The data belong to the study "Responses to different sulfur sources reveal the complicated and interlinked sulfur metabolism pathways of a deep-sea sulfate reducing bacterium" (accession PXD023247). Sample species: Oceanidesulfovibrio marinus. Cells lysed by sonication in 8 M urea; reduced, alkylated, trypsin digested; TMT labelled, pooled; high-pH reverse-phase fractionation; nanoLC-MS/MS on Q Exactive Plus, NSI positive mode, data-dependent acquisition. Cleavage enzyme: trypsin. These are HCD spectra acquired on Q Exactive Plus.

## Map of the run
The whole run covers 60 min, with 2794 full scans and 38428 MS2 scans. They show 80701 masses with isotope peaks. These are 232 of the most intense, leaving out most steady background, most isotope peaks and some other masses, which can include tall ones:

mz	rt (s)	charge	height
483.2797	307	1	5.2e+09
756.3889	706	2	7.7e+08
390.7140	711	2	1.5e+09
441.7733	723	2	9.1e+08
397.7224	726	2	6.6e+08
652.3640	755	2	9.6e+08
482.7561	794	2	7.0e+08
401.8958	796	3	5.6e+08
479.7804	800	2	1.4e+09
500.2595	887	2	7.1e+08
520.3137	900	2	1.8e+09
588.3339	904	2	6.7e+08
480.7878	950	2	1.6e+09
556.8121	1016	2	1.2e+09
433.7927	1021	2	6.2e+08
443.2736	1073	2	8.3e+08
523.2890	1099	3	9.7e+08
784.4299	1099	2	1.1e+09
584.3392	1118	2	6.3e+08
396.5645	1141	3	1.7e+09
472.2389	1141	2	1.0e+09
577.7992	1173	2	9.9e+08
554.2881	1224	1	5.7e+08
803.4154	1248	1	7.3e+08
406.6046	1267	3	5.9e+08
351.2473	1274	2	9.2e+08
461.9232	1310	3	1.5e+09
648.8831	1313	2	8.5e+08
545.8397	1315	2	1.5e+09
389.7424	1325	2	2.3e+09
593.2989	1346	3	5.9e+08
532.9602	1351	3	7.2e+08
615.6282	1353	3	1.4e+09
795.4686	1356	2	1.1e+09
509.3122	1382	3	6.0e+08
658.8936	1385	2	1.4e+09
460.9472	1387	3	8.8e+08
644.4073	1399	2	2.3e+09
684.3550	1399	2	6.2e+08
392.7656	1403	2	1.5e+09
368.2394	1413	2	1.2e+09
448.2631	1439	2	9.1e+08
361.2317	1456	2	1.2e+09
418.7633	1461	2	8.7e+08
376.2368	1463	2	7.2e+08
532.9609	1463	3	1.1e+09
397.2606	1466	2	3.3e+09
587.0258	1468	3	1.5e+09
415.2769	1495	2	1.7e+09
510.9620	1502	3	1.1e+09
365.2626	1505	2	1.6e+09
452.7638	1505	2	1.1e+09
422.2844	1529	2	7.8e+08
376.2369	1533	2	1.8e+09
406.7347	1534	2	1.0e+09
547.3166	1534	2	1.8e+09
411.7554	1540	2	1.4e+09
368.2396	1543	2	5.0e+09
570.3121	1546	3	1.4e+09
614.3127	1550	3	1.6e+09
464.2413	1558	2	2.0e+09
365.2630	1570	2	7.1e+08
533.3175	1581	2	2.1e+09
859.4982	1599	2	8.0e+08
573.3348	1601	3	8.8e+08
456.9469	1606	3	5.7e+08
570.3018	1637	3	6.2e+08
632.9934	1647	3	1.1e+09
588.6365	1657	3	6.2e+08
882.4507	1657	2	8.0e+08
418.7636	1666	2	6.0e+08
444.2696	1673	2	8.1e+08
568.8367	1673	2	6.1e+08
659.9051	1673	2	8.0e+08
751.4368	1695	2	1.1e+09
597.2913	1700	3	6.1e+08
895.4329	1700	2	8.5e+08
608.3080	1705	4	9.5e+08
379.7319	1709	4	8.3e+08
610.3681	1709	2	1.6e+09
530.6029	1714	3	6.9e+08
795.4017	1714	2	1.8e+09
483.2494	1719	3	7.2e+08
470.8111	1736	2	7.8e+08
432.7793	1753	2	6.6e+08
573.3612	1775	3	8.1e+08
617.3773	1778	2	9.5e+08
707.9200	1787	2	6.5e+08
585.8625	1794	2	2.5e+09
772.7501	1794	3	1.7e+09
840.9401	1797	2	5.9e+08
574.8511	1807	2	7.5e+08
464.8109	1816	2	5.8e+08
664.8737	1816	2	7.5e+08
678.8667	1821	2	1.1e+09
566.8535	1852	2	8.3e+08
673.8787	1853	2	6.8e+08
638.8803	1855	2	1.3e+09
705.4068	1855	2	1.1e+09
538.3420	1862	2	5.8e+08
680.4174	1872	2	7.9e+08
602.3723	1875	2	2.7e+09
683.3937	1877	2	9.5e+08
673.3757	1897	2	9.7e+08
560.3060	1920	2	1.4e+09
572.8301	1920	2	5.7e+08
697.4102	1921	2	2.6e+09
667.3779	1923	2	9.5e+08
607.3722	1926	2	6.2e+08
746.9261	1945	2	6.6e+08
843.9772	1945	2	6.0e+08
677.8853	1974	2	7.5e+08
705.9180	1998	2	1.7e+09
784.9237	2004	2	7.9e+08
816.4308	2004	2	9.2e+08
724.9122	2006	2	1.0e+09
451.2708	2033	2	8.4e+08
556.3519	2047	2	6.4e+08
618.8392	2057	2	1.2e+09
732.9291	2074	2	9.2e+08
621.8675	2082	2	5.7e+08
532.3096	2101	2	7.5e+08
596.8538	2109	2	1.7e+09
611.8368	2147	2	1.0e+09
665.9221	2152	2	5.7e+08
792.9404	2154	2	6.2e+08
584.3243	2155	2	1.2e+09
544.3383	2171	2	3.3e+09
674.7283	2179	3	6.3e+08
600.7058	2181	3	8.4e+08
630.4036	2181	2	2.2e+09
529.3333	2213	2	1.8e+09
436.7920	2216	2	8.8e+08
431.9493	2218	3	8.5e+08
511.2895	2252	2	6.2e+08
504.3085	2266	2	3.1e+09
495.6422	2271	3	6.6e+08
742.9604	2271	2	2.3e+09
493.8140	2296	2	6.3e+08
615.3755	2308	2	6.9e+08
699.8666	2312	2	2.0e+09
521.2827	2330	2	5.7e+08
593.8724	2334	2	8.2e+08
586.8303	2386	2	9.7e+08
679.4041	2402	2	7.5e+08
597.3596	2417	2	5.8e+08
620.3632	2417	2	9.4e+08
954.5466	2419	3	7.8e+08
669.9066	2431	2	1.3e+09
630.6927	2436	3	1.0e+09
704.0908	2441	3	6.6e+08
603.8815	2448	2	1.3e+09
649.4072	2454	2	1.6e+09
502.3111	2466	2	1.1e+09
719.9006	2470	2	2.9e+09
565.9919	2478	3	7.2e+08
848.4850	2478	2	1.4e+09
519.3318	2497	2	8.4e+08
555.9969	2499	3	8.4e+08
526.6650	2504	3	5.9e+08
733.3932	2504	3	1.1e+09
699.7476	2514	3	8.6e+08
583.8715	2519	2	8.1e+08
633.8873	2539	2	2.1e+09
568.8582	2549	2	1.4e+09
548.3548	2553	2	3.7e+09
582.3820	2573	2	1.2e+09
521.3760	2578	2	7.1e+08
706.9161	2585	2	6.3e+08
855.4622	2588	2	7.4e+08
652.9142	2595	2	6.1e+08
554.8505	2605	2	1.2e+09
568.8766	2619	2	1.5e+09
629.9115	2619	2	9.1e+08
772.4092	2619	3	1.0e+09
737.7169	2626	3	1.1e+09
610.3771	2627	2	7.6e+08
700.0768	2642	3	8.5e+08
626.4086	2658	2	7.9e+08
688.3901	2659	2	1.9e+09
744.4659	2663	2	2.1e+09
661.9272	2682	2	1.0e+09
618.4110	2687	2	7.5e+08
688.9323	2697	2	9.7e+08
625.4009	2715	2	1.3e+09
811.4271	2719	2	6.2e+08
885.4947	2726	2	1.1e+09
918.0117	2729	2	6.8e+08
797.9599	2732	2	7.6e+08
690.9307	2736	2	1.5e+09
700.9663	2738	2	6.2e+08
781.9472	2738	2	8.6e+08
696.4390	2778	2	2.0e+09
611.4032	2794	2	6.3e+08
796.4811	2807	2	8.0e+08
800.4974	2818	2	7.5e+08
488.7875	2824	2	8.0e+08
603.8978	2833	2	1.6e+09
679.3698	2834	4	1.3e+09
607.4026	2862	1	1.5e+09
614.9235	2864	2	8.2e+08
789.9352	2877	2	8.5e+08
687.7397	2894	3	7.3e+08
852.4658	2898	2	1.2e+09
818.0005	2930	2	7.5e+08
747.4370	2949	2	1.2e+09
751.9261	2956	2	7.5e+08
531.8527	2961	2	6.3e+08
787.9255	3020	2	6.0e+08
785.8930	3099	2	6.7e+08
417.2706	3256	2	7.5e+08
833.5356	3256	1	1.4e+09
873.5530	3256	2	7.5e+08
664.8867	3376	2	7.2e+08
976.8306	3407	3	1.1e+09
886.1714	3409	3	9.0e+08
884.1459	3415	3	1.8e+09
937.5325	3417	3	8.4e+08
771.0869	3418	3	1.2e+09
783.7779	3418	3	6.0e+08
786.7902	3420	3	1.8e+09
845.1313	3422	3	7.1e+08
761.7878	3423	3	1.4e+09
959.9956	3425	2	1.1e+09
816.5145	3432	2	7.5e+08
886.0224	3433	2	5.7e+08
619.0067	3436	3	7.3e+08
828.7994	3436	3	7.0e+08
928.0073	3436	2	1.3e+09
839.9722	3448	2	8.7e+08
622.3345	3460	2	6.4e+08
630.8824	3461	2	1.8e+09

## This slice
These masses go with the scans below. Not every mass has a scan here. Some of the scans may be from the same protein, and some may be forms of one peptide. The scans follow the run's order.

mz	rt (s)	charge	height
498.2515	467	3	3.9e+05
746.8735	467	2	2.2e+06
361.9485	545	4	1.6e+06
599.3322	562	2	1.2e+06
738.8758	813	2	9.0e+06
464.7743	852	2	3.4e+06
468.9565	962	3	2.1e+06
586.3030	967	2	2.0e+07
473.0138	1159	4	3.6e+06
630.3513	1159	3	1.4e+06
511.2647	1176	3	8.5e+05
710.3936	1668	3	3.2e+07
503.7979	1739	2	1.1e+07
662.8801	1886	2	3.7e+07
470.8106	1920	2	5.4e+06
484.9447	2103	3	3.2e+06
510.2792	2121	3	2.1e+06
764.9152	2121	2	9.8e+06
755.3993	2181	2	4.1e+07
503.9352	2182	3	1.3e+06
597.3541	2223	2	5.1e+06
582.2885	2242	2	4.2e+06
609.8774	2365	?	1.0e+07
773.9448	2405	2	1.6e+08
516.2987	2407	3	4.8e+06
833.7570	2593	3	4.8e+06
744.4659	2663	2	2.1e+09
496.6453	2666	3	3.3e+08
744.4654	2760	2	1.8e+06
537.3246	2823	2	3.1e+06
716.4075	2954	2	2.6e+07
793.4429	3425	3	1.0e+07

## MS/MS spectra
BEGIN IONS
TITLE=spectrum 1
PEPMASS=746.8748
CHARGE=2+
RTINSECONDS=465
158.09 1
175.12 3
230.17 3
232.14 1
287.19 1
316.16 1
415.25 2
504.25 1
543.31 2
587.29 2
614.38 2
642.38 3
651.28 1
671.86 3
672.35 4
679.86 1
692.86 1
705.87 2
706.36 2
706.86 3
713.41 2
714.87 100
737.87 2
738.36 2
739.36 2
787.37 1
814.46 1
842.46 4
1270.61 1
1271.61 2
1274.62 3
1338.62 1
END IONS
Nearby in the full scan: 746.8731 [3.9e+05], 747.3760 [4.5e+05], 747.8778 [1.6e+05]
Leading candidate: (+229.16)-GQQVAEM(+15.99)GNTGR
Assignment confidence: 99%
Source protein: M23 family metallopeptidase (DQK91_15755, A0A6P1ZEL9)
Ion assignments:
175.12 → y(1)
232.14 → y(2)
504.25 → y(5)
651.28 → y(6)
287.19 → b(1)
415.25 → b(2)
543.31 → b(3)
642.38 → b(4)
713.41 → b(5)
842.46 → b(6)
158.09 → y(1)-NH3
316.16 → y(3)-NH3
587.29 → y(6)-CH4SO
787.37 → y(8)-CH4SO
614.38 → a(4)
814.46 → a(6)
714.87 → prec-CH4SO²⁺
737.87 → prec-H2O²⁺
738.36 → prec-NH3²⁺
230.17 → cleaved tag

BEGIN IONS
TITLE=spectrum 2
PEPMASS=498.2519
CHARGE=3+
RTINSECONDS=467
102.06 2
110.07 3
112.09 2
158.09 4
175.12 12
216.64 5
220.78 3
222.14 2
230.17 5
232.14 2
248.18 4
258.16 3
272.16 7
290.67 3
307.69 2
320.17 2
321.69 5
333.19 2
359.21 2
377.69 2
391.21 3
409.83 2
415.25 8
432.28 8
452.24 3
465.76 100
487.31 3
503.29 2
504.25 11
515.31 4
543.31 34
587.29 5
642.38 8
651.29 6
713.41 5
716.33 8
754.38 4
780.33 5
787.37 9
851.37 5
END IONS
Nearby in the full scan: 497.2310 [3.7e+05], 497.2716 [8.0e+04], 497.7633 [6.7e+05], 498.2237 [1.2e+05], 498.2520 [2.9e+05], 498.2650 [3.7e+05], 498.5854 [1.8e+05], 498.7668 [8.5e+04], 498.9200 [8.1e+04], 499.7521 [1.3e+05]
Same neutral mass as scan 1, in a different charge state and at about the same time. Recurring here: that scan's b(2), b(3), b(4), b(5), y(1), y(2), y(5) and y(6).
Leading candidate: (+229.16)-GQQVAEM(+15.99)GNTGR
Assignment confidence: 99%
Source protein: M23 family metallopeptidase (DQK91_15755, A0A6P1ZEL9)
Ion assignments:
175.12 → y(1)
232.14 → y(2)
333.19 → y(3)
504.25 → y(5)
651.29 → y(6)
780.33 → y(7)
851.37 → y(8)
415.25 → b(2)
543.31 → b(3)
642.38 → b(4)
713.41 → b(5)
158.09 → y(1)-NH3
587.29 → y(6)-CH4SO
716.33 → y(7)-CH4SO
787.37 → y(8)-CH4SO
515.31 → a(3)
102.06 → immonium E
112.09 → immonium R-NH3
230.17 → cleaved tag

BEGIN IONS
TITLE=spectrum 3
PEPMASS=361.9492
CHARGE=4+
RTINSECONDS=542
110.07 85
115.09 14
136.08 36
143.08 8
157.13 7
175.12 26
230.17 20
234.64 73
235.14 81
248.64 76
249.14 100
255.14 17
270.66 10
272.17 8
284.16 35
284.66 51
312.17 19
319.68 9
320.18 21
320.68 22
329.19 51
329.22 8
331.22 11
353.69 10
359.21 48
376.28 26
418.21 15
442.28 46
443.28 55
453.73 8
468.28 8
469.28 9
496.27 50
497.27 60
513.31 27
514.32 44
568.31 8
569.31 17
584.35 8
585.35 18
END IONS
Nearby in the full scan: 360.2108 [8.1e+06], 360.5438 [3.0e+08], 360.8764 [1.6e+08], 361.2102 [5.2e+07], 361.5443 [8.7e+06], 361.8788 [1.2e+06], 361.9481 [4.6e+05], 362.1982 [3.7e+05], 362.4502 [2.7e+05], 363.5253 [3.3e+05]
Leading candidate: (+229.16)-HM(+15.99)LM(+15.99)SAALGPR
Assignment confidence: 65%
Source protein: AzlC family ABC transporter permease (E8L03_19265, A0ABX6NK08), if the peptide is right
Ion assignments:
175.12 → y(1)
272.17 → y(2)
329.19 → y(3)
442.28 → y(4)
513.31 → y(5)
584.35 → y(6)
255.14 → y(2)-NH3
312.17 → y(3)-NH3
110.07 → immonium H
230.17 → cleaved tag

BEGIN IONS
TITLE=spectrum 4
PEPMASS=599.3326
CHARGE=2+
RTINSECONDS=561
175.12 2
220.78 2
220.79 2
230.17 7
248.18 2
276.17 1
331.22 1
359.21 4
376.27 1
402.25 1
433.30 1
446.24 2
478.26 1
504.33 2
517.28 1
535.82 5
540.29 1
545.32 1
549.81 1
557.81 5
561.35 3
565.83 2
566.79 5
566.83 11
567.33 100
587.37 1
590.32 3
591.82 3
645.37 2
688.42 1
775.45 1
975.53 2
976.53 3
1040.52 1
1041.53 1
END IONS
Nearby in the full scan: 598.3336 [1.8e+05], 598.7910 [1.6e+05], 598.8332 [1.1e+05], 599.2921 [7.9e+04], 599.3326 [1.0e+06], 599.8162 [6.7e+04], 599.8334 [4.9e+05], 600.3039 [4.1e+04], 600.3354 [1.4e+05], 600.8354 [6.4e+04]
Leading candidate: (+229.16)-ESTM(+15.99)AGK(+229.16)
Assignment confidence: 90%
Source protein: Electron transfer flavoprotein-ubiquinone oxidoreductase (E8L03_08905, A0ABX6NM05)
Ion assignments:
376.27 → y(1)
433.30 → y(2)
504.33 → y(3)
359.21 → b(1)
446.24 → b(2)
587.37 → y(4)-CH4SO
688.42 → y(5)-CH4SO
775.45 → y(6)-CH4SO
331.22 → a(1)
567.33 → prec-CH4SO²⁺
590.32 → prec-H2O²⁺
230.17 → cleaved tag

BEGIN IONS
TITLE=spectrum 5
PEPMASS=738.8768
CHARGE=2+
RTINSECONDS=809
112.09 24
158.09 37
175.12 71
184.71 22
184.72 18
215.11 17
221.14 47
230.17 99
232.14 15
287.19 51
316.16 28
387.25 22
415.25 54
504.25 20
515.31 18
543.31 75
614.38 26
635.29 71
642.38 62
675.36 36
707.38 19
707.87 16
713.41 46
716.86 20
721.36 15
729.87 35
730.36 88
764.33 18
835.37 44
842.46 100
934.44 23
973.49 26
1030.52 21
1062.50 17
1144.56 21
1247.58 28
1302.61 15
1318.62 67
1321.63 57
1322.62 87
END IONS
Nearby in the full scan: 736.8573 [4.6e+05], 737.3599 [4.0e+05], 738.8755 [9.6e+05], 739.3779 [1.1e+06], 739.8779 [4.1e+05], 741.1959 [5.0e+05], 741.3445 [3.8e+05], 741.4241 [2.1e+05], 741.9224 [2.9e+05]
Against scan 2, the neutral mass is about 15.99 Da lighter. Recurring here: that scan's b(2), b(3), b(4), b(5), y(1), y(2) and y(5). Shifted by that mass: scan 2's y(6) to 635.29, y(7) to 764.33, y(8) to 835.37.
Leading candidate: (+229.16)-GQQVAEMGNTGR
Assignment confidence: 99%
Source protein: M23 family metallopeptidase (DQK91_15755, A0A6P1ZEL9)
Ion assignments:
175.12 → y(1)
232.14 → y(2)
504.25 → y(5)
635.29 → y(6)
764.33 → y(7)
835.37 → y(8)
934.44 → y(9)
1062.50 → y(10)
287.19 → b(1)
415.25 → b(2)
543.31 → b(3)
642.38 → b(4)
713.41 → b(5)
842.46 → b(6)
973.49 → b(7)
1030.52 → b(8)
1144.56 → b(9)
158.09 → y(1)-NH3
215.11 → y(2)-NH3
316.16 → y(3)-NH3
387.25 → a(2)
515.31 → a(3)
614.38 → a(4)
729.87 → prec-H2O²⁺
730.36 → prec-NH3²⁺
112.09 → immonium R-NH3
230.17 → cleaved tag

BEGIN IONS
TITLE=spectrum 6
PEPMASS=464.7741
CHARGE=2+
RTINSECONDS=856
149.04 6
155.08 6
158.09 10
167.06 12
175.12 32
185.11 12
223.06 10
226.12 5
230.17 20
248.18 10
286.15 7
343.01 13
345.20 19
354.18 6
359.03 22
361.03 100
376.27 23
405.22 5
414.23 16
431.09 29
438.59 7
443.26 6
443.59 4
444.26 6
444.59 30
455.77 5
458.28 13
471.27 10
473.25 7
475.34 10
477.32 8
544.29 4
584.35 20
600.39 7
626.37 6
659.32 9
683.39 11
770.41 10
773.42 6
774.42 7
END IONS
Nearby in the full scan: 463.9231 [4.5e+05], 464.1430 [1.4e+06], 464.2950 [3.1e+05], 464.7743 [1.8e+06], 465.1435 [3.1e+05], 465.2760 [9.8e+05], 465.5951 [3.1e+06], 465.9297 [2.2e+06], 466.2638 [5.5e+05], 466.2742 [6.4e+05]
Leading candidate: (+229.16)-DIPAGAR
Assignment confidence: 98%
Source protein: HD family phosphohydrolase (DQK91_17935, A0A6P1ZDN7)
Ion assignments:
175.12 → y(1)
471.27 → y(5)
584.35 → y(6)
345.20 → b(1)
458.28 → b(2)
626.37 → b(4)
683.39 → b(5)
158.09 → y(1)-NH3
286.15 → y(3)-NH3
455.77 → prec-H2O²⁺
226.12 → internal PAG
230.17 → cleaved tag

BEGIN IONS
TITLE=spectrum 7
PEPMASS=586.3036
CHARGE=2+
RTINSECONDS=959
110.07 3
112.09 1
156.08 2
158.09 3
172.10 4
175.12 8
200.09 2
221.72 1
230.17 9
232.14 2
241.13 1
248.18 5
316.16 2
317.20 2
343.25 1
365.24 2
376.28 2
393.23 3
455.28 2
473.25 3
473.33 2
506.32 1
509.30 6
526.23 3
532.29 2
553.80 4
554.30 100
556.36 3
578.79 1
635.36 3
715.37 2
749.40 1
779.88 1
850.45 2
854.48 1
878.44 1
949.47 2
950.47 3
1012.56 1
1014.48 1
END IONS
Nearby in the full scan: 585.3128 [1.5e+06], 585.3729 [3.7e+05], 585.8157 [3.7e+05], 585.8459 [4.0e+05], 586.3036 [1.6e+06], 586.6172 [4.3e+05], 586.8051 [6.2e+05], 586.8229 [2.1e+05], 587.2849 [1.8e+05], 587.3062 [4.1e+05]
Leading candidate: (+229.16)-YLEGGTM(+15.99)R
Assignment confidence: 90%
Source protein: Electron transfer flavoprotein-ubiquinone oxidoreductase (E8L03_08905, A0ABX6NM05)
Ion assignments:
175.12 → y(1)
393.23 → b(1)
506.32 → b(2)
635.36 → b(3)
749.40 → b(5)
850.45 → b(6)
158.09 → y(1)-NH3
473.25 → y(5)-CH4SO
715.37 → y(7)-CH4SO
365.24 → a(1)
554.30 → prec-CH4SO²⁺
112.09 → immonium R-NH3
230.17 → cleaved tag

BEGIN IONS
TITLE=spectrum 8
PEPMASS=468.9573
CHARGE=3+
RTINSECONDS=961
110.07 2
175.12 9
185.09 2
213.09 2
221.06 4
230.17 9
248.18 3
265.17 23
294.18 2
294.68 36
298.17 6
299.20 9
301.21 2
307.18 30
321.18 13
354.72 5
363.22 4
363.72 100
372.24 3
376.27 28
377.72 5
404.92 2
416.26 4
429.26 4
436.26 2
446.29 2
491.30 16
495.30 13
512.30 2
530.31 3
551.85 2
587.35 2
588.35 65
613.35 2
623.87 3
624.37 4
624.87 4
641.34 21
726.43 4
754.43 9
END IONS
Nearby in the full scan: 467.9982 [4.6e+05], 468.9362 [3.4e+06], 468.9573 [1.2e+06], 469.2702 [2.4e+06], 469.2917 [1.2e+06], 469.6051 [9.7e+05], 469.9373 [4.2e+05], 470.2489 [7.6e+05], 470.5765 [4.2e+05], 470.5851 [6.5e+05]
Leading candidate: (+229.16)-K(+229.16)VSTDLQR
Assignment confidence: 90%
Source protein: Sec-independent protein translocase protein TatA (tatB, A0A6P1ZFX6)
Ion assignments:
175.12 → y(1)
416.26 → y(3)
495.30 → b(5)²⁺
551.85 → b(6)²⁺
230.17 → cleaved tag

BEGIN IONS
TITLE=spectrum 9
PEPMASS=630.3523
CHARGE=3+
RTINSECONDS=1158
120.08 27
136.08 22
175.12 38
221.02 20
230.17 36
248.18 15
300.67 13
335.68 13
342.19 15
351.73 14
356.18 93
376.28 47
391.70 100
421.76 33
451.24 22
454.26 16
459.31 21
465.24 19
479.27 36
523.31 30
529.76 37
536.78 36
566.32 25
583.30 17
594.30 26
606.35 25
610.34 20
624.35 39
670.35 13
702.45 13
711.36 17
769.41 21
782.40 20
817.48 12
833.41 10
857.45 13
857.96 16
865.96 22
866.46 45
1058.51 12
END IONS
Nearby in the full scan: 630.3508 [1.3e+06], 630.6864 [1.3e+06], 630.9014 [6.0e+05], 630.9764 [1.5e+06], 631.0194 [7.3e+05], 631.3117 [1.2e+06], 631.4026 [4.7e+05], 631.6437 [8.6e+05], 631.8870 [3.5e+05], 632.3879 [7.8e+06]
Leading candidate: (+229.16)-K(+229.16)DDDDK(+229.16)FYR
Assignment confidence: 99%
Source protein: GAF domain-containing protein (E8L03_14045, A0ABX6NK19)
Ion assignments:
175.12 → y(1)
421.76 → y(4)²⁺
479.27 → y(5)²⁺
536.78 → y(6)²⁺
594.30 → y(7)²⁺
702.45 → b(2)
351.73 → b(2)²⁺
817.48 → b(3)
857.96 → b(8)²⁺
624.35 → prec-H2O³⁺
120.08 → immonium F
136.08 → immonium Y
230.17 → cleaved tag
Apparently also in the isolation window: (+229.16)-SHEQAFEYM(+15.99)M(+15.99)K(+229.16)/3 at m/z 630.98, with y(1) 376.28, b(2) 454.26, y(2) 523.31, b(3) 583.30, y(3) 670.35, b(4) 711.36, b(5) 782.40, y(4) 833.41, b(7) 1058.51

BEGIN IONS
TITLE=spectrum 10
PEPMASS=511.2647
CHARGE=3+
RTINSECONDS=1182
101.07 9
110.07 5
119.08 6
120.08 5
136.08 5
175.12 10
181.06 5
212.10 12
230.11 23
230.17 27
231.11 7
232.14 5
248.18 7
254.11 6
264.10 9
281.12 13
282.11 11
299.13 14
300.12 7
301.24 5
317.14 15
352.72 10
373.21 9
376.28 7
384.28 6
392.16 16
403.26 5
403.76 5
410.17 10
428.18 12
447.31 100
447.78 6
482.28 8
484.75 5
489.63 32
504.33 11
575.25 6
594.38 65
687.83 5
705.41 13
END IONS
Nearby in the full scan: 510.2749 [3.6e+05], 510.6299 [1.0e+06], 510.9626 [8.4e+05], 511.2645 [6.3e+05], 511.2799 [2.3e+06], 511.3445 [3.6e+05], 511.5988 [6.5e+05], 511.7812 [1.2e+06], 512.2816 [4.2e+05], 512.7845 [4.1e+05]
Leading candidate: (+229.16)-DDDDK(+229.16)FYR
Assignment confidence: 90%
Source protein: GAF domain-containing protein (E8L03_14045, A0ABX6NK19)
Ion assignments:
175.12 → y(1)
575.25 → b(3)
120.08 → immonium F
136.08 → immonium Y
230.17 → cleaved tag

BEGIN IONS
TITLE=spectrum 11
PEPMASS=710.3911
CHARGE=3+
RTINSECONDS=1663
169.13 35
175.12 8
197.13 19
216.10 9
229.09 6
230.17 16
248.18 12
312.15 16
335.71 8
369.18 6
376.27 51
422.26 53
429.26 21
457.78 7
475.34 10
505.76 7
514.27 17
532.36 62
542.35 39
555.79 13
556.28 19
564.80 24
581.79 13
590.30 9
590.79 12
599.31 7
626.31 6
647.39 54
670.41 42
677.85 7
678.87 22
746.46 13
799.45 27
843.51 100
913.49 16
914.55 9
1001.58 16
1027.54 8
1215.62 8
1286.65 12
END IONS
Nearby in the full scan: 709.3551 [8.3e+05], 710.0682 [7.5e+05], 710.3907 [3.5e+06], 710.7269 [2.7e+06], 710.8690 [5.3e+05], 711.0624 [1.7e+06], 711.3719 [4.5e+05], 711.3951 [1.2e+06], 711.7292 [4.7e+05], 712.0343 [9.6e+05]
Leading candidate: unknown

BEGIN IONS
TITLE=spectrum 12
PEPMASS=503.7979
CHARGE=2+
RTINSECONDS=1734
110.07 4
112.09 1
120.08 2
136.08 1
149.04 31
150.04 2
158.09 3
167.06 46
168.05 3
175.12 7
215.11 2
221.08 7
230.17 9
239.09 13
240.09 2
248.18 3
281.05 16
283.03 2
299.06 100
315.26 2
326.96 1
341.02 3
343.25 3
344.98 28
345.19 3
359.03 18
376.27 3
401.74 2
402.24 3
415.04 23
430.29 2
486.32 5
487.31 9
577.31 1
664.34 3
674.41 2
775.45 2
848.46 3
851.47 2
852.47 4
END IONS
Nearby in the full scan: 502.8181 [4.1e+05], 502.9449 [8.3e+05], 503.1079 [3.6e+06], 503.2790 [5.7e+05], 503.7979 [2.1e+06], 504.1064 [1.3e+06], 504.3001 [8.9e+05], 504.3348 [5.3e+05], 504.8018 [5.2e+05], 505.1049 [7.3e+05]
Leading candidate: (+229.16)-ISPFTGR
Assignment confidence: 90%
Source protein: M23 family metallopeptidase (DQK91_15755, A0A6P1ZEL9)
Ion assignments:
175.12 → y(1)
577.31 → y(5)
664.34 → y(6)
343.25 → b(1)
430.29 → b(2)
674.41 → b(4)
775.45 → b(5)
158.09 → y(1)-NH3
215.11 → y(2)-NH3
315.26 → a(1)
112.09 → immonium R-NH3
120.08 → immonium F
230.17 → cleaved tag

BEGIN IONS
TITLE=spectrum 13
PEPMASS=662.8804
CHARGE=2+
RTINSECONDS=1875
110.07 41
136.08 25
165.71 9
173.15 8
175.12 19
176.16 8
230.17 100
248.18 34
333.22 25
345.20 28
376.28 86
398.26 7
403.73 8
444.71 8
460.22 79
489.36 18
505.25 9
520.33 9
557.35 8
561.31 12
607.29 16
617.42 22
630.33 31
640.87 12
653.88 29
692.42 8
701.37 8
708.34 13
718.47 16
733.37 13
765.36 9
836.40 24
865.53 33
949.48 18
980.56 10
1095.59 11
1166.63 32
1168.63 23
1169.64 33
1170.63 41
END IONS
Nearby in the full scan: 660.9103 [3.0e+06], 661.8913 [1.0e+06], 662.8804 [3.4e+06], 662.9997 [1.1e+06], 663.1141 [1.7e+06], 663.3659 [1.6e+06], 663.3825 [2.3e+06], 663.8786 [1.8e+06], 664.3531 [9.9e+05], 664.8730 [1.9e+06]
Leading candidate: (+229.16)-DDFTGAIK(+229.16)
Assignment confidence: 99%
Source protein: LTXXQ motif family protein (E8L03_12880, A0ABX6NJ67)
Ion assignments:
376.28 → y(1)
489.36 → y(2)
617.42 → y(4)
718.47 → y(5)
865.53 → y(6)
980.56 → y(7)
345.20 → b(1)
460.22 → b(2)
607.29 → b(3)
708.34 → b(4)
765.36 → b(5)
836.40 → b(6)
949.48 → b(7)
653.88 → prec-H2O²⁺
230.17 → cleaved tag

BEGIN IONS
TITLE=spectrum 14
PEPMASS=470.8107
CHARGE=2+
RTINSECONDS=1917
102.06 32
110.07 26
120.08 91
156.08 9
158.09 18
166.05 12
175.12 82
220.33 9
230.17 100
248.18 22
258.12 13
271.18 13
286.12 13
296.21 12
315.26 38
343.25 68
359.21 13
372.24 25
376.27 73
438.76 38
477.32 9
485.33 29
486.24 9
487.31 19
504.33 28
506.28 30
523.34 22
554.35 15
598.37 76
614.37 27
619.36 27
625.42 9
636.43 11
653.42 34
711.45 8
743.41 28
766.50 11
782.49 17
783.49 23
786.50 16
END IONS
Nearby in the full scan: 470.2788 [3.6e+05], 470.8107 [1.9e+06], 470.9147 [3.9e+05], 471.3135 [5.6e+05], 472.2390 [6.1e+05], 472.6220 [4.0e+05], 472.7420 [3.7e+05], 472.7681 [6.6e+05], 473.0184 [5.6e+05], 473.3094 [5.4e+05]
Leading candidate: (+229.16)-LPGGVLR
Assignment confidence: 60%
Source protein: histidine kinase (DQK91_16105, A0A6P1ZE84), if the peptide is right
Ion assignments:
175.12 → y(1)
598.37 → y(6)
343.25 → b(1)
554.35 → b(4)
653.42 → b(5)
766.50 → b(6)
158.09 → y(1)-NH3
271.18 → y(2)-NH3
315.26 → a(1)
625.42 → a(5)
230.17 → cleaved tag

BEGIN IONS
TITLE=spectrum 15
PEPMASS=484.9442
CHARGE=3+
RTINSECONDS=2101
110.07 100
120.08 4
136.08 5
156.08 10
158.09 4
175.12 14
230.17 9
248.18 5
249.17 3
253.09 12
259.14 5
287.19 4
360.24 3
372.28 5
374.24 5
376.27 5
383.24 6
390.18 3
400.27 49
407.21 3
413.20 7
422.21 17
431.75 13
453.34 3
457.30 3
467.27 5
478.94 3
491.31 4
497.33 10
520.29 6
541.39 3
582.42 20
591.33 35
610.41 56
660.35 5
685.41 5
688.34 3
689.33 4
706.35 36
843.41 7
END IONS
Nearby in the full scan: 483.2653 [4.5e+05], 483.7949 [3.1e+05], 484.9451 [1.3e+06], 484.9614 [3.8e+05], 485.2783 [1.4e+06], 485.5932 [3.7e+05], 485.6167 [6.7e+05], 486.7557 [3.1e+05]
Leading candidate: (+229.16)-GLPLHN(+0.98)ALMTR
Assignment confidence: 99%
Source protein: Electron transfer flavoprotein-ubiquinone oxidoreductase (E8L03_08905, A0ABX6NM05)
Ion assignments:
175.12 → y(1)
407.21 → y(3)
520.29 → y(4)
591.33 → y(5)
706.35 → y(6)
843.41 → y(7)
422.21 → y(7)²⁺
287.19 → b(1)
400.27 → b(2)
497.33 → b(3)
610.41 → b(4)
374.24 → b(5)²⁺
431.75 → b(6)²⁺
467.27 → b(7)²⁺
158.09 → y(1)-NH3
259.14 → y(2)-NH3
390.18 → y(3)-NH3
688.34 → y(6)-H2O
689.33 → y(6)-NH3
413.20 → y(7)-H2O²⁺
372.28 → a(2)
582.42 → a(4)
478.94 → prec-H2O³⁺
253.09 → internal HN(+0.98)
110.07 → immonium H
230.17 → cleaved tag

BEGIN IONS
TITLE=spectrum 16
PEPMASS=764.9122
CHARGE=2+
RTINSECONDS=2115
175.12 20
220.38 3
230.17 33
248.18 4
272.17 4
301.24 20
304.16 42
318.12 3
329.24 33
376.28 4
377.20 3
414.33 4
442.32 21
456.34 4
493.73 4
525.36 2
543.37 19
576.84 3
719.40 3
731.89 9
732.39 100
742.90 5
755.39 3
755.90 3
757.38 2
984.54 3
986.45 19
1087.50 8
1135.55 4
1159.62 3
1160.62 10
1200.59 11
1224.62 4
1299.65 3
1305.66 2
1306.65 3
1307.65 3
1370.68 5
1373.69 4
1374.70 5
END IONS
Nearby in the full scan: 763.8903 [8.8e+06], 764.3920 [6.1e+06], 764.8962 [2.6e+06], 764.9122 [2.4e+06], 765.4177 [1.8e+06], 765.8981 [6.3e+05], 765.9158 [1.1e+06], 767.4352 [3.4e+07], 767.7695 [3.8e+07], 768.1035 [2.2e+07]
Leading candidate: (+229.16)-VITPPC(+57.02)SPLC(+57.02)R
Assignment confidence: 99%
Source protein: HD family phosphohydrolase (DQK91_17935, A0A6P1ZDN7)
Ion assignments:
175.12 → y(1)
986.45 → y(8)
493.73 → y(8)²⁺
1087.50 → y(9)
1200.59 → y(10)
329.24 → b(1)
442.32 → b(2)
543.37 → b(3)
984.54 → b(7)
318.12 → y(2)-NH3
525.36 → b(3)-H2O
301.24 → a(1)
414.33 → a(2)
230.17 → cleaved tag

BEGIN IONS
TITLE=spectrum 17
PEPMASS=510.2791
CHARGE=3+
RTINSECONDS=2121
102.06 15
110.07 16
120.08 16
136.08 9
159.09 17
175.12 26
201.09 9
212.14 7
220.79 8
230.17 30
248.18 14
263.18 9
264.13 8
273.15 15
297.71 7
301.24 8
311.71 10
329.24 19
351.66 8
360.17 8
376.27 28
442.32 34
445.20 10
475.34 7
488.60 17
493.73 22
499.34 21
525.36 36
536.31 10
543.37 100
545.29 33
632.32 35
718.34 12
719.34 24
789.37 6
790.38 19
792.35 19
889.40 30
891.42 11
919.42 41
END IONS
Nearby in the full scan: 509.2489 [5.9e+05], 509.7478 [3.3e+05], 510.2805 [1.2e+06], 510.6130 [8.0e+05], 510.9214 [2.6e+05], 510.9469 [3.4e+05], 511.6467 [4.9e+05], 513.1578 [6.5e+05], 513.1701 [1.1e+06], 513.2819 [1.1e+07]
Same neutral mass as scan 16, at another charge and at about the same time. Shared peaks include that scan's b(1), b(2), b(3), y(1) and y(8)²⁺.
Leading candidate: (+229.16)-VITPPC(+57.02)SPLC(+57.02)R
Assignment confidence: 99%
Source protein: HD family phosphohydrolase (DQK91_17935, A0A6P1ZDN7)
Ion assignments:
175.12 → y(1)
545.29 → y(4)
273.15 → y(4)²⁺
632.32 → y(5)
792.35 → y(6)
889.40 → y(7)
445.20 → y(7)²⁺
493.73 → y(8)²⁺
329.24 → b(1)
442.32 → b(2)
543.37 → b(3)
525.36 → b(3)-H2O
301.24 → a(1)
230.17 → cleaved tag

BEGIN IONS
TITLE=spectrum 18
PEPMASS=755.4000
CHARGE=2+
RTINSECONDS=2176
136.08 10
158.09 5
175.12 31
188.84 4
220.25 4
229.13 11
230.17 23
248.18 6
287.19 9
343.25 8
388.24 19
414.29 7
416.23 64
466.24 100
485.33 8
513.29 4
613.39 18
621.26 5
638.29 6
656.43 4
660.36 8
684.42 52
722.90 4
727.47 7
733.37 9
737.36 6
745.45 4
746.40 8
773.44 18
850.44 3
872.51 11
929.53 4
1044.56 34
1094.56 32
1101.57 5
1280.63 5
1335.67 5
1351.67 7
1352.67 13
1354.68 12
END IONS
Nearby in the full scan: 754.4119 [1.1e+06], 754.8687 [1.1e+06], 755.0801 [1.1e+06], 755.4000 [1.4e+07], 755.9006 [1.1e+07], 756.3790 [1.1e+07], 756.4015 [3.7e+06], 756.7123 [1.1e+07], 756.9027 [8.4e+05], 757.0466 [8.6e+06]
Leading candidate: (+229.16)-GEPFLVGDGYAR
Assignment confidence: 99%
Source protein: Electron transfer flavoprotein-ubiquinone oxidoreductase (E8L03_08905, A0ABX6NM05)
Ion assignments:
175.12 → y(1)
466.24 → y(4)
638.29 → y(6)
737.36 → y(7)
850.44 → y(8)
1094.56 → y(10)
287.19 → b(1)
416.23 → b(2)
513.29 → b(3)
660.36 → b(4)
773.44 → b(5)
872.51 → b(6)
929.53 → b(7)
1044.56 → b(8)
1101.57 → b(9)
1335.67 → b(11)
158.09 → y(1)-NH3
229.13 → y(2)-NH3
621.26 → y(6)-NH3
388.24 → a(2)
745.45 → a(5)
746.40 → prec-H2O²⁺
136.08 → immonium Y
230.17 → cleaved tag

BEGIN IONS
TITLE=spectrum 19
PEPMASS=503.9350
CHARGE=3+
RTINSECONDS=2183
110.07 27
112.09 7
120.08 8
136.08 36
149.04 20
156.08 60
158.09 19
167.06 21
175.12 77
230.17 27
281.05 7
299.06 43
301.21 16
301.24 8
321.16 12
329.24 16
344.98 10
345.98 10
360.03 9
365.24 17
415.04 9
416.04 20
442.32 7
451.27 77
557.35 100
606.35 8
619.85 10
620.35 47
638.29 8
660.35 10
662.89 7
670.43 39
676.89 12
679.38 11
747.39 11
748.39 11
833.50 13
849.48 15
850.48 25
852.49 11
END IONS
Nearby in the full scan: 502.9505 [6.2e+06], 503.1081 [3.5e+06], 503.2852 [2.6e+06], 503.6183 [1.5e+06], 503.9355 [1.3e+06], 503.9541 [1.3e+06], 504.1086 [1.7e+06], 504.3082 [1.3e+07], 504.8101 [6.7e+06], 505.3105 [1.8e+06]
The same neutral mass as scan 18, at another charge and at about the same time. Recurring here: that scan's b(4), y(1) and y(6).
Leading candidate: (+229.16)-GEPFLVGDGYAR
Assignment confidence: 90%
Source protein: Electron transfer flavoprotein-ubiquinone oxidoreductase (E8L03_08905, A0ABX6NM05)
Ion assignments:
175.12 → y(1)
638.29 → y(6)
660.35 → b(4)
158.09 → y(1)-NH3
112.09 → immonium R-NH3
120.08 → immonium F
136.08 → immonium Y
230.17 → cleaved tag

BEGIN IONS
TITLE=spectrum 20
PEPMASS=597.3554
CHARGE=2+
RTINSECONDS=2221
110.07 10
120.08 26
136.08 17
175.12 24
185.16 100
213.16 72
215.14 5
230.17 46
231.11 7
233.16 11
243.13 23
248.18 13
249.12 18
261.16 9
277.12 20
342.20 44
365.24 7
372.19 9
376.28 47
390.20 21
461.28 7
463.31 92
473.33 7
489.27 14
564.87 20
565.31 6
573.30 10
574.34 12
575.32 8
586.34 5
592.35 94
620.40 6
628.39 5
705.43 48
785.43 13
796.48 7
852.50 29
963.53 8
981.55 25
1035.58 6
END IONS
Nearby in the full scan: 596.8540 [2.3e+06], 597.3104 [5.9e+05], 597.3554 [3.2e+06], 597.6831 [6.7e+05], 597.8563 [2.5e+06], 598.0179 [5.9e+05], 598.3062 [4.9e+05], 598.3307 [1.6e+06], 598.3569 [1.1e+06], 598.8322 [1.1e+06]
Leading candidate: VIEFLESK(+229.16)
Assignment confidence: 99%
Source protein: Dissimilatory sulfite reductase-asociated protein DsvD (DQK91_03405, A0A6P1ZJF5)
Ion assignments:
376.28 → y(1)
463.31 → y(2)
592.35 → y(3)
705.43 → y(4)
852.50 → y(5)
981.55 → y(6)
213.16 → b(2)
342.20 → b(3)
489.27 → b(4)
574.34 → y(3)-H2O
963.53 → y(6)-H2O
185.16 → a(2)
461.28 → a(4)
215.14 → internal IE-CO
233.16 → internal FL-CO
243.13 → internal IE
249.12 → internal EF-CO
261.16 → internal FL
277.12 → internal EF
372.19 → internal IEF-H2O
390.20 → internal IEF
120.08 → immonium F
230.17 → cleaved tag

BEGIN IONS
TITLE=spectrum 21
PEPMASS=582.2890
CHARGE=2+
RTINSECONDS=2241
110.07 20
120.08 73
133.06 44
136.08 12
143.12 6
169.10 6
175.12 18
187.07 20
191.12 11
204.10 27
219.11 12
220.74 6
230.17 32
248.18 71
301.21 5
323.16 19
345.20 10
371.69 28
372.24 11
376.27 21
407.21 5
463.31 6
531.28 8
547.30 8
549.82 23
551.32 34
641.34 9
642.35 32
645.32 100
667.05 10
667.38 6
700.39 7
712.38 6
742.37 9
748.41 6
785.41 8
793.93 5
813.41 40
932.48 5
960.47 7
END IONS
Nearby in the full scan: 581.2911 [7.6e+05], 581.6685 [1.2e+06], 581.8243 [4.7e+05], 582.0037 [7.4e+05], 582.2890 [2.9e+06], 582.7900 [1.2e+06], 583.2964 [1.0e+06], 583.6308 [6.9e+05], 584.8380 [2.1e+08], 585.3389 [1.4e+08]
Leading candidate: (+229.16)-DWNPAFAN
Assignment confidence: 99%
Source protein: histidine kinase (DQK91_16105, A0A6P1ZE84)
Ion assignments:
133.06 → y(1)
204.10 → y(2)
345.20 → b(1)
531.28 → b(2)
645.32 → b(3)
742.37 → b(4)
813.41 → b(5)
960.47 → b(6)
187.07 → y(2)-NH3
785.41 → a(5)
932.48 → a(6)
169.10 → internal PA
191.12 → internal AF-CO
219.11 → internal AF
120.08 → immonium F
230.17 → cleaved tag

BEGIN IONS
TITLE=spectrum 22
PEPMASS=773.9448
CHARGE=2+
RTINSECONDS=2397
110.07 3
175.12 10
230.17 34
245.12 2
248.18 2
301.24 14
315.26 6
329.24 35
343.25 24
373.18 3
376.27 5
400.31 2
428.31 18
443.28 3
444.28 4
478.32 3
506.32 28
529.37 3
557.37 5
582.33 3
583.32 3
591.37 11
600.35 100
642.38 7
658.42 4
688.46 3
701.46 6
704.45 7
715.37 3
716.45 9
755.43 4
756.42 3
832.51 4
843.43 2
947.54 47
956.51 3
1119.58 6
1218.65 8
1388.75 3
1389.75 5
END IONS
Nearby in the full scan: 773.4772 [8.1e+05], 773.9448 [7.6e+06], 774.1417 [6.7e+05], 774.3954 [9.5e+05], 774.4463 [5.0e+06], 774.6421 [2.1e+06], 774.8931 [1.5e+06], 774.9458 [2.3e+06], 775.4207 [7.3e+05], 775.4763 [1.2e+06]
Leading candidate: (+229.16)-VVYLQDPIGASR
Assignment confidence: 99%
Source protein: Electron transfer flavoprotein-ubiquinone oxidoreductase (E8L03_08905, A0ABX6NM05)
Ion assignments:
175.12 → y(1)
600.35 → y(6)
715.37 → y(7)
843.43 → y(8)
956.51 → y(9)
1119.58 → y(10)
1218.65 → y(11)
329.24 → b(1)
428.31 → b(2)
591.37 → b(3)
704.45 → b(4)
832.51 → b(5)
947.54 → b(6)
245.12 → y(2)-NH3
373.18 → y(4)-NH3
582.33 → y(6)-H2O
583.32 → y(6)-NH3
301.24 → a(1)
400.31 → a(2)
230.17 → cleaved tag

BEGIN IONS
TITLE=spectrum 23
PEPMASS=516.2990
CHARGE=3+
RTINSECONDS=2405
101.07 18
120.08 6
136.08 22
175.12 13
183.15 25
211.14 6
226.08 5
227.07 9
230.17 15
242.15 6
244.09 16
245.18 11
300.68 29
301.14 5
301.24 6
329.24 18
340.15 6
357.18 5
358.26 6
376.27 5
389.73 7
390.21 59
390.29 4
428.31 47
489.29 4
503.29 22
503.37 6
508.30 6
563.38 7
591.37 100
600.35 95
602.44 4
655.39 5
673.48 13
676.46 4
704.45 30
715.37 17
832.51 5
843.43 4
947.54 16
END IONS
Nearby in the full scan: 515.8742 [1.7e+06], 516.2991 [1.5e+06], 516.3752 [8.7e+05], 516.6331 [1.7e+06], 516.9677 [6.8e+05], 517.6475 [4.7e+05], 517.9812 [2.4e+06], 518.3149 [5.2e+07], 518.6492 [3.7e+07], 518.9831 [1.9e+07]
The same neutral mass as scan 22, at another charge and at about the same time. Recurring here: scan 22's b(3), b(4), b(5), b(6), y(1), y(6), y(7) and y(8).
Leading candidate: (+229.16)-VVYLQDPIGASR
Assignment confidence: 99%
Source protein: Electron transfer flavoprotein-ubiquinone oxidoreductase (E8L03_08905, A0ABX6NM05)
Ion assignments:
175.12 → y(1)
390.21 → y(4)
503.29 → y(5)
600.35 → y(6)
300.68 → y(6)²⁺
715.37 → y(7)
843.43 → y(8)
329.24 → b(1)
428.31 → b(2)
591.37 → b(3)
704.45 → b(4)
832.51 → b(5)
947.54 → b(6)
301.24 → a(1)
563.38 → a(3)
676.46 → a(4)
183.15 → internal PI-CO
211.14 → internal PI
242.15 → internal LQ
244.09 → internal QD
357.18 → internal LQD
101.07 → immonium Q
136.08 → immonium Y
230.17 → cleaved tag

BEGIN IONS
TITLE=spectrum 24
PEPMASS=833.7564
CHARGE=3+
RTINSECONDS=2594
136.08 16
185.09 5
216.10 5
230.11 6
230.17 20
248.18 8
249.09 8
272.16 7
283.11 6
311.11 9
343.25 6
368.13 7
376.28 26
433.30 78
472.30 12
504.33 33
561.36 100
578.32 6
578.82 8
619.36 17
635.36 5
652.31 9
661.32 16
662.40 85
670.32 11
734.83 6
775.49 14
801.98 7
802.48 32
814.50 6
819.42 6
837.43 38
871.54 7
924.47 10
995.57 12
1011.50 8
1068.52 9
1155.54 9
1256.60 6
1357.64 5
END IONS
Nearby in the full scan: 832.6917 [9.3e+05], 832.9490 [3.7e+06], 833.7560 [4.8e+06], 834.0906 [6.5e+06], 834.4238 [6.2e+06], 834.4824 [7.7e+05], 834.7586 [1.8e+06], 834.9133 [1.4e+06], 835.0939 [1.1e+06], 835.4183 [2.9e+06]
Leading candidate: (+229.16)-LEFW(+31.99)SSGSTTM(+15.99)YGLTGAGK(+229.16)
Assignment confidence: 90%
Source protein: Dissimilatory sulfite reductase-asociated protein DsvD (DQK91_03405, A0A6P1ZJF5)
Ion assignments:
376.28 → y(1)
433.30 → y(2)
504.33 → y(3)
561.36 → y(4)
662.40 → y(5)
775.49 → y(6)
995.57 → y(8)
343.25 → b(1)
472.30 → b(2)
619.36 → b(3)
837.43 → b(4)
924.47 → b(5)
1011.50 → b(6)
1068.52 → b(7)
1256.60 → b(9)
1357.64 → b(10)
814.50 → y(7)-H2O
819.42 → b(4)-H2O
230.11 → internal TGA
249.09 → internal TM(+15.99)
272.16 → internal GLT
283.11 → internal M(+15.99)Y-CO
311.11 → internal M(+15.99)Y
368.13 → internal M(+15.99)YG
136.08 → immonium Y
230.17 → cleaved tag

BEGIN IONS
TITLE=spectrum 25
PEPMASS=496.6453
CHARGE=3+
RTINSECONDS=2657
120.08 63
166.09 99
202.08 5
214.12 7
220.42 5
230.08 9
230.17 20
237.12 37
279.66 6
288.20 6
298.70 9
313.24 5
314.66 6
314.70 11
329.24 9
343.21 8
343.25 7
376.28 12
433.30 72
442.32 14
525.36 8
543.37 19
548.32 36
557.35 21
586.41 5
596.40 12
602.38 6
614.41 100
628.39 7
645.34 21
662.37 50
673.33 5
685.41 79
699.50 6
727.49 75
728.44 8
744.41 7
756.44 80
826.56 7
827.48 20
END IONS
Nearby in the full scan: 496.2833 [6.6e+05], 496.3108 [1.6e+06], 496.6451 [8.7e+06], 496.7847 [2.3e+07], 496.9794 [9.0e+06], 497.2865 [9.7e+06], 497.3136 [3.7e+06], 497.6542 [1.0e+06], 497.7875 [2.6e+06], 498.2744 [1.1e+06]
Leading candidate: (+229.16)-VLTALVNDGK(+229.16)
Assignment confidence: 99%
Source protein: Dissimilatory sulfite reductase-asociated protein DsvD (DQK91_03405, A0A6P1ZJF5)
Ion assignments:
376.28 → y(1)
433.30 → y(2)
548.32 → y(3)
662.37 → y(4)
329.24 → b(1)
442.32 → b(2)
543.37 → b(3)
614.41 → b(4)
727.49 → b(5)
826.56 → b(6)
645.34 → y(4)-NH3
744.41 → y(5)-NH3
525.36 → b(3)-H2O
596.40 → b(4)-H2O
586.41 → a(4)
699.50 → a(5)
202.08 → internal ND-CO
214.12 → internal VN
230.08 → internal ND
230.17 → cleaved tag

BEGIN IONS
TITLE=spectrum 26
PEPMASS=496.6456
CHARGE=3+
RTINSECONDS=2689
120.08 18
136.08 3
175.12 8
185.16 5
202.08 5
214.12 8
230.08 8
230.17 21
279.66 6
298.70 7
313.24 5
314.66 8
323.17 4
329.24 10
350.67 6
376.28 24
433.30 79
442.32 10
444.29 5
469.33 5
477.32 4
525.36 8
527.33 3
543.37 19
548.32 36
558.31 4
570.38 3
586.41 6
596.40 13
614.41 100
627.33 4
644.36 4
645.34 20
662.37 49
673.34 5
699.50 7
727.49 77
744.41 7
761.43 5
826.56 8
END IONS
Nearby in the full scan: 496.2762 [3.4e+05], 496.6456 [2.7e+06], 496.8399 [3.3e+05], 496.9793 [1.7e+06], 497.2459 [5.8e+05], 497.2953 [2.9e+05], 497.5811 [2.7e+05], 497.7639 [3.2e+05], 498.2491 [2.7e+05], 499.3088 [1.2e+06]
Same precursor as scan 25. Recurring here: scan 25's b(3), b(4), b(5), b(6), y(1), y(2), y(3) and y(4).
Leading candidate: (+229.16)-VLTALVNDGK(+229.16)
Assignment confidence: 99%
Source protein: Dissimilatory sulfite reductase-asociated protein DsvD (DQK91_03405, A0A6P1ZJF5)
Ion assignments:
376.28 → y(1)
433.30 → y(2)
548.32 → y(3)
662.37 → y(4)
761.43 → y(5)
329.24 → b(1)
442.32 → b(2)
543.37 → b(3)
614.41 → b(4)
727.49 → b(5)
826.56 → b(6)
644.36 → y(4)-H2O
645.34 → y(4)-NH3
323.17 → y(4)-NH3²⁺
744.41 → y(5)-NH3
525.36 → b(3)-H2O
596.40 → b(4)-H2O
586.41 → a(4)
699.50 → a(5)
202.08 → internal ND-CO
214.12 → internal VN
230.08 → internal ND
230.17 → cleaved tag

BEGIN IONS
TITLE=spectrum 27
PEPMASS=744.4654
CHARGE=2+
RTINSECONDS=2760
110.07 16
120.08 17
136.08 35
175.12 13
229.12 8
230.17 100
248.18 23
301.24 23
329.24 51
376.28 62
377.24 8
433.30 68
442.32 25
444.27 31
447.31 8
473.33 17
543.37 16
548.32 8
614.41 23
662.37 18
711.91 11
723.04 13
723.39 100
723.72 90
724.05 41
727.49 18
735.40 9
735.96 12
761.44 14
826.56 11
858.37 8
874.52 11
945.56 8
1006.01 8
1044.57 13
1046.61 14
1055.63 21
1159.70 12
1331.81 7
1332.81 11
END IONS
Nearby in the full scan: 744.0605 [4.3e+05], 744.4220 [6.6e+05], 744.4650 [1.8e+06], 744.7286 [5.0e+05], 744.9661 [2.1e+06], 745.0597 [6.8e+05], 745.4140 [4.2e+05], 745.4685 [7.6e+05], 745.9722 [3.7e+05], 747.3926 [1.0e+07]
Same neutral mass as scan 26, at another charge. Shared peaks include scan 26's b(4), b(5), b(6), y(1), y(2), y(3), y(4) and y(5).
Leading candidate: (+229.16)-VLTALVNDGK(+229.16)
Assignment confidence: 99%
Source protein: Dissimilatory sulfite reductase-asociated protein DsvD (DQK91_03405, A0A6P1ZJF5)
Ion assignments:
376.28 → y(1)
433.30 → y(2)
548.32 → y(3)
662.37 → y(4)
761.44 → y(5)
874.52 → y(6)
945.56 → y(7)
1046.61 → y(8)
329.24 → b(1)
442.32 → b(2)
543.37 → b(3)
614.41 → b(4)
727.49 → b(5)
826.56 → b(6)
1055.63 → b(8)
301.24 → a(1)
230.17 → cleaved tag

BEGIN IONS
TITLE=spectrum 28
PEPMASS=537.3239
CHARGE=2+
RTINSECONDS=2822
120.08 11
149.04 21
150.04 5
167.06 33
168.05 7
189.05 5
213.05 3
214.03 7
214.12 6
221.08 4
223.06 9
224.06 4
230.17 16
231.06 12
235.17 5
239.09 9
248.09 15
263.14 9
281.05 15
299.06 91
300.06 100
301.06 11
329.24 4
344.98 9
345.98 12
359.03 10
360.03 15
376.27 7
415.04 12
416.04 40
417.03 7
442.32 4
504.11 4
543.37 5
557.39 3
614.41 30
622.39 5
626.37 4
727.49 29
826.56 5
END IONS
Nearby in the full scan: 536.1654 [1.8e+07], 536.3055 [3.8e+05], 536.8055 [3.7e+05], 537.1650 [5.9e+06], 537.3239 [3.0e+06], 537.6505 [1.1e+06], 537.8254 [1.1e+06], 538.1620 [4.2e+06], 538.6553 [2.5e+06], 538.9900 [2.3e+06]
Compared with scan 25, this peptide measures about 414.28 Da lighter. Recurring here: that scan's b(1), b(2), b(3), b(4), b(5) and b(6). Moved by the same mass: scan 25's y(4) to 248.09 (y(2) here).
Leading candidate: (+229.16)-VLTALVND
Assignment confidence: 99%
Source protein: Dissimilatory sulfite reductase-asociated protein DsvD (DQK91_03405, A0A6P1ZJF5)
Ion assignments:
248.09 → y(2)
329.24 → b(1)
442.32 → b(2)
543.37 → b(3)
614.41 → b(4)
727.49 → b(5)
826.56 → b(6)
231.06 → y(2)-NH3
230.17 → cleaved tag

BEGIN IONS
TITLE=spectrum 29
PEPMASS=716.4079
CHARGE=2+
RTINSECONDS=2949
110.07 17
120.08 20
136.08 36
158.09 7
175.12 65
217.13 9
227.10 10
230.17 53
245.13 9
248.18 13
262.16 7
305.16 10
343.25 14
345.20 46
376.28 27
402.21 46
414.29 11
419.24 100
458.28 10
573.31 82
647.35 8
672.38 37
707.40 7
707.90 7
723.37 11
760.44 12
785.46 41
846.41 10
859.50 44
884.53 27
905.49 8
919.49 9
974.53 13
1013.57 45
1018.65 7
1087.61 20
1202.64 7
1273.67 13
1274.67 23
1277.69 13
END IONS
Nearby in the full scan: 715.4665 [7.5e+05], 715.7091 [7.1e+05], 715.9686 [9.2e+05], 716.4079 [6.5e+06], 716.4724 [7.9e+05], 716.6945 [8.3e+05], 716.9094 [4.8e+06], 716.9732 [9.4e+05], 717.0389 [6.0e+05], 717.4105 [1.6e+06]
Leading candidate: (+229.16)-DLDVIVEPFR
Assignment confidence: 99%
Source protein: histidine kinase (DQK91_16105, A0A6P1ZE84)
Ion assignments:
175.12 → y(1)
419.24 → y(3)
647.35 → y(5)
760.44 → y(6)
859.50 → y(7)
974.53 → y(8)
1087.61 → y(9)
345.20 → b(1)
458.28 → b(2)
573.31 → b(3)
672.38 → b(4)
785.46 → b(5)
884.53 → b(6)
1013.57 → b(7)
158.09 → y(1)-NH3
305.16 → y(2)-NH3
402.21 → y(3)-NH3
707.40 → prec-H2O²⁺
217.13 → internal PF-CO
227.10 → internal EP
245.13 → internal PF
120.08 → immonium F
230.17 → cleaved tag
707.90 → prec-H2O²⁺ iso1

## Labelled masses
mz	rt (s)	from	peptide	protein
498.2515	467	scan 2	(+229.16)-GQQVAEM(+15.99)GNTGR	M23 family metallopeptidase (A0A6P1ZEL9)
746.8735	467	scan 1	(+229.16)-GQQVAEM(+15.99)GNTGR	M23 family metallopeptidase (A0A6P1ZEL9)
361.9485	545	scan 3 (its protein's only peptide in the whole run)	(+229.16)-HM(+15.99)LM(+15.99)SAALGPR (uncertain)	AzlC family ABC transporter permease (A0ABX6NK08), if the peptide is right (rests on one peptide)
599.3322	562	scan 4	(+229.16)-ESTM(+15.99)AGK(+229.16)	Electron transfer flavoprotein-ubiquinone oxidoreductase (A0ABX6NM05)
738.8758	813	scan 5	(+229.16)-GQQVAEMGNTGR	M23 family metallopeptidase (A0A6P1ZEL9)
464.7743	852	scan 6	(+229.16)-DIPAGAR	HD family phosphohydrolase (A0A6P1ZDN7)
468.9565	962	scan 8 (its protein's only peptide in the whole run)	(+229.16)-K(+229.16)VSTDLQR	tatB (rests on one peptide)
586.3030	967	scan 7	(+229.16)-YLEGGTM(+15.99)R	Electron transfer flavoprotein-ubiquinone oxidoreductase (A0ABX6NM05)
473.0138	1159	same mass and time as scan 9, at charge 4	(+229.16)-K(+229.16)DDDDK(+229.16)FYR	GAF domain-containing protein (A0ABX6NK19)
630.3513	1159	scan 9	(+229.16)-K(+229.16)DDDDK(+229.16)FYR	GAF domain-containing protein (A0ABX6NK19)
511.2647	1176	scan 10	(+229.16)-DDDDK(+229.16)FYR	GAF domain-containing protein (A0ABX6NK19)
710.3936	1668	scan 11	unassigned	-
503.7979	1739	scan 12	(+229.16)-ISPFTGR	M23 family metallopeptidase (A0A6P1ZEL9)
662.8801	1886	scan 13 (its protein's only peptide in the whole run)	(+229.16)-DDFTGAIK(+229.16)	LTXXQ motif family protein (A0ABX6NJ67) (rests on one peptide)
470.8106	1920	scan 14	(+229.16)-LPGGVLR (uncertain)	histidine kinase (A0A6P1ZE84), if the peptide is right
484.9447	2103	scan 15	(+229.16)-GLPLHN(+0.98)ALMTR	Electron transfer flavoprotein-ubiquinone oxidoreductase (A0ABX6NM05)
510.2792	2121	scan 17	(+229.16)-VITPPC(+57.02)SPLC(+57.02)R	HD family phosphohydrolase (A0A6P1ZDN7)
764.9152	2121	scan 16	(+229.16)-VITPPC(+57.02)SPLC(+57.02)R	HD family phosphohydrolase (A0A6P1ZDN7)
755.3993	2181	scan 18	(+229.16)-GEPFLVGDGYAR	Electron transfer flavoprotein-ubiquinone oxidoreductase (A0ABX6NM05)
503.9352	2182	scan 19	(+229.16)-GEPFLVGDGYAR	Electron transfer flavoprotein-ubiquinone oxidoreductase (A0ABX6NM05)
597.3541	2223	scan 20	VIEFLESK(+229.16)	Dissimilatory sulfite reductase-asociated protein DsvD (A0A6P1ZJF5)
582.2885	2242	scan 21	(+229.16)-DWNPAFAN	histidine kinase (A0A6P1ZE84)
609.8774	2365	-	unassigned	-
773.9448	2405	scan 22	(+229.16)-VVYLQDPIGASR	Electron transfer flavoprotein-ubiquinone oxidoreductase (A0ABX6NM05)
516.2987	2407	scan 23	(+229.16)-VVYLQDPIGASR	Electron transfer flavoprotein-ubiquinone oxidoreductase (A0ABX6NM05)
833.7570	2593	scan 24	(+229.16)-LEFW(+31.99)SSGSTTM(+15.99)YGLTGAGK(+229.16)	Dissimilatory sulfite reductase-asociated protein DsvD (A0A6P1ZJF5)
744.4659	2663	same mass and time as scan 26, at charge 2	(+229.16)-VLTALVNDGK(+229.16)	Dissimilatory sulfite reductase-asociated protein DsvD (A0A6P1ZJF5)
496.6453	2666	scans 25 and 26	(+229.16)-VLTALVNDGK(+229.16)	Dissimilatory sulfite reductase-asociated protein DsvD (A0A6P1ZJF5)
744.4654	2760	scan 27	(+229.16)-VLTALVNDGK(+229.16)	Dissimilatory sulfite reductase-asociated protein DsvD (A0A6P1ZJF5)
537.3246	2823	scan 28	(+229.16)-VLTALVND	Dissimilatory sulfite reductase-asociated protein DsvD (A0A6P1ZJF5)
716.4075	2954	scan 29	(+229.16)-DLDVIVEPFR	histidine kinase (A0A6P1ZE84)
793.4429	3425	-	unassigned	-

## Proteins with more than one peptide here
- Scans 1, 2, 5 and 12: 2 peptides of M23 family metallopeptidase (DQK91_15755, A0A6P1ZEL9). These scans cover residues 191-197 and 264-275 of its 300 residues.
- Scans 4, 7, 15, 18, 19, 22 and 23: 5 peptides of Electron transfer flavoprotein-ubiquinone oxidoreductase (E8L03_08905, A0ABX6NM05). These scans cover residues 92-103, 317-324, 338-349, 410-416 and 482-492 of its 606 residues.
- Scans 6, 16 and 17: 2 peptides of HD family phosphohydrolase (DQK91_17935, A0A6P1ZDN7). These scans cover residues 30-40 and 168-174 of its 262 residues.
- Scans 9 and 10: 2 peptides of GAF domain-containing protein (E8L03_14045, A0ABX6NK19). These scans cover residues 243-251 of its 316 residues.
- Scans 20, 24, 25, 26, 27 and 28: 4 peptides of Dissimilatory sulfite reductase-asociated protein DsvD (DQK91_03405, A0A6P1ZJF5). These scans cover residues 8-15 and 41-69 of its 73 residues.
- Scans 21 and 29: 2 peptides of histidine kinase (DQK91_16105, A0A6P1ZE84). These scans cover residues 271-278 and 327-336 of its 598 residues. Scan 14 may belong here too.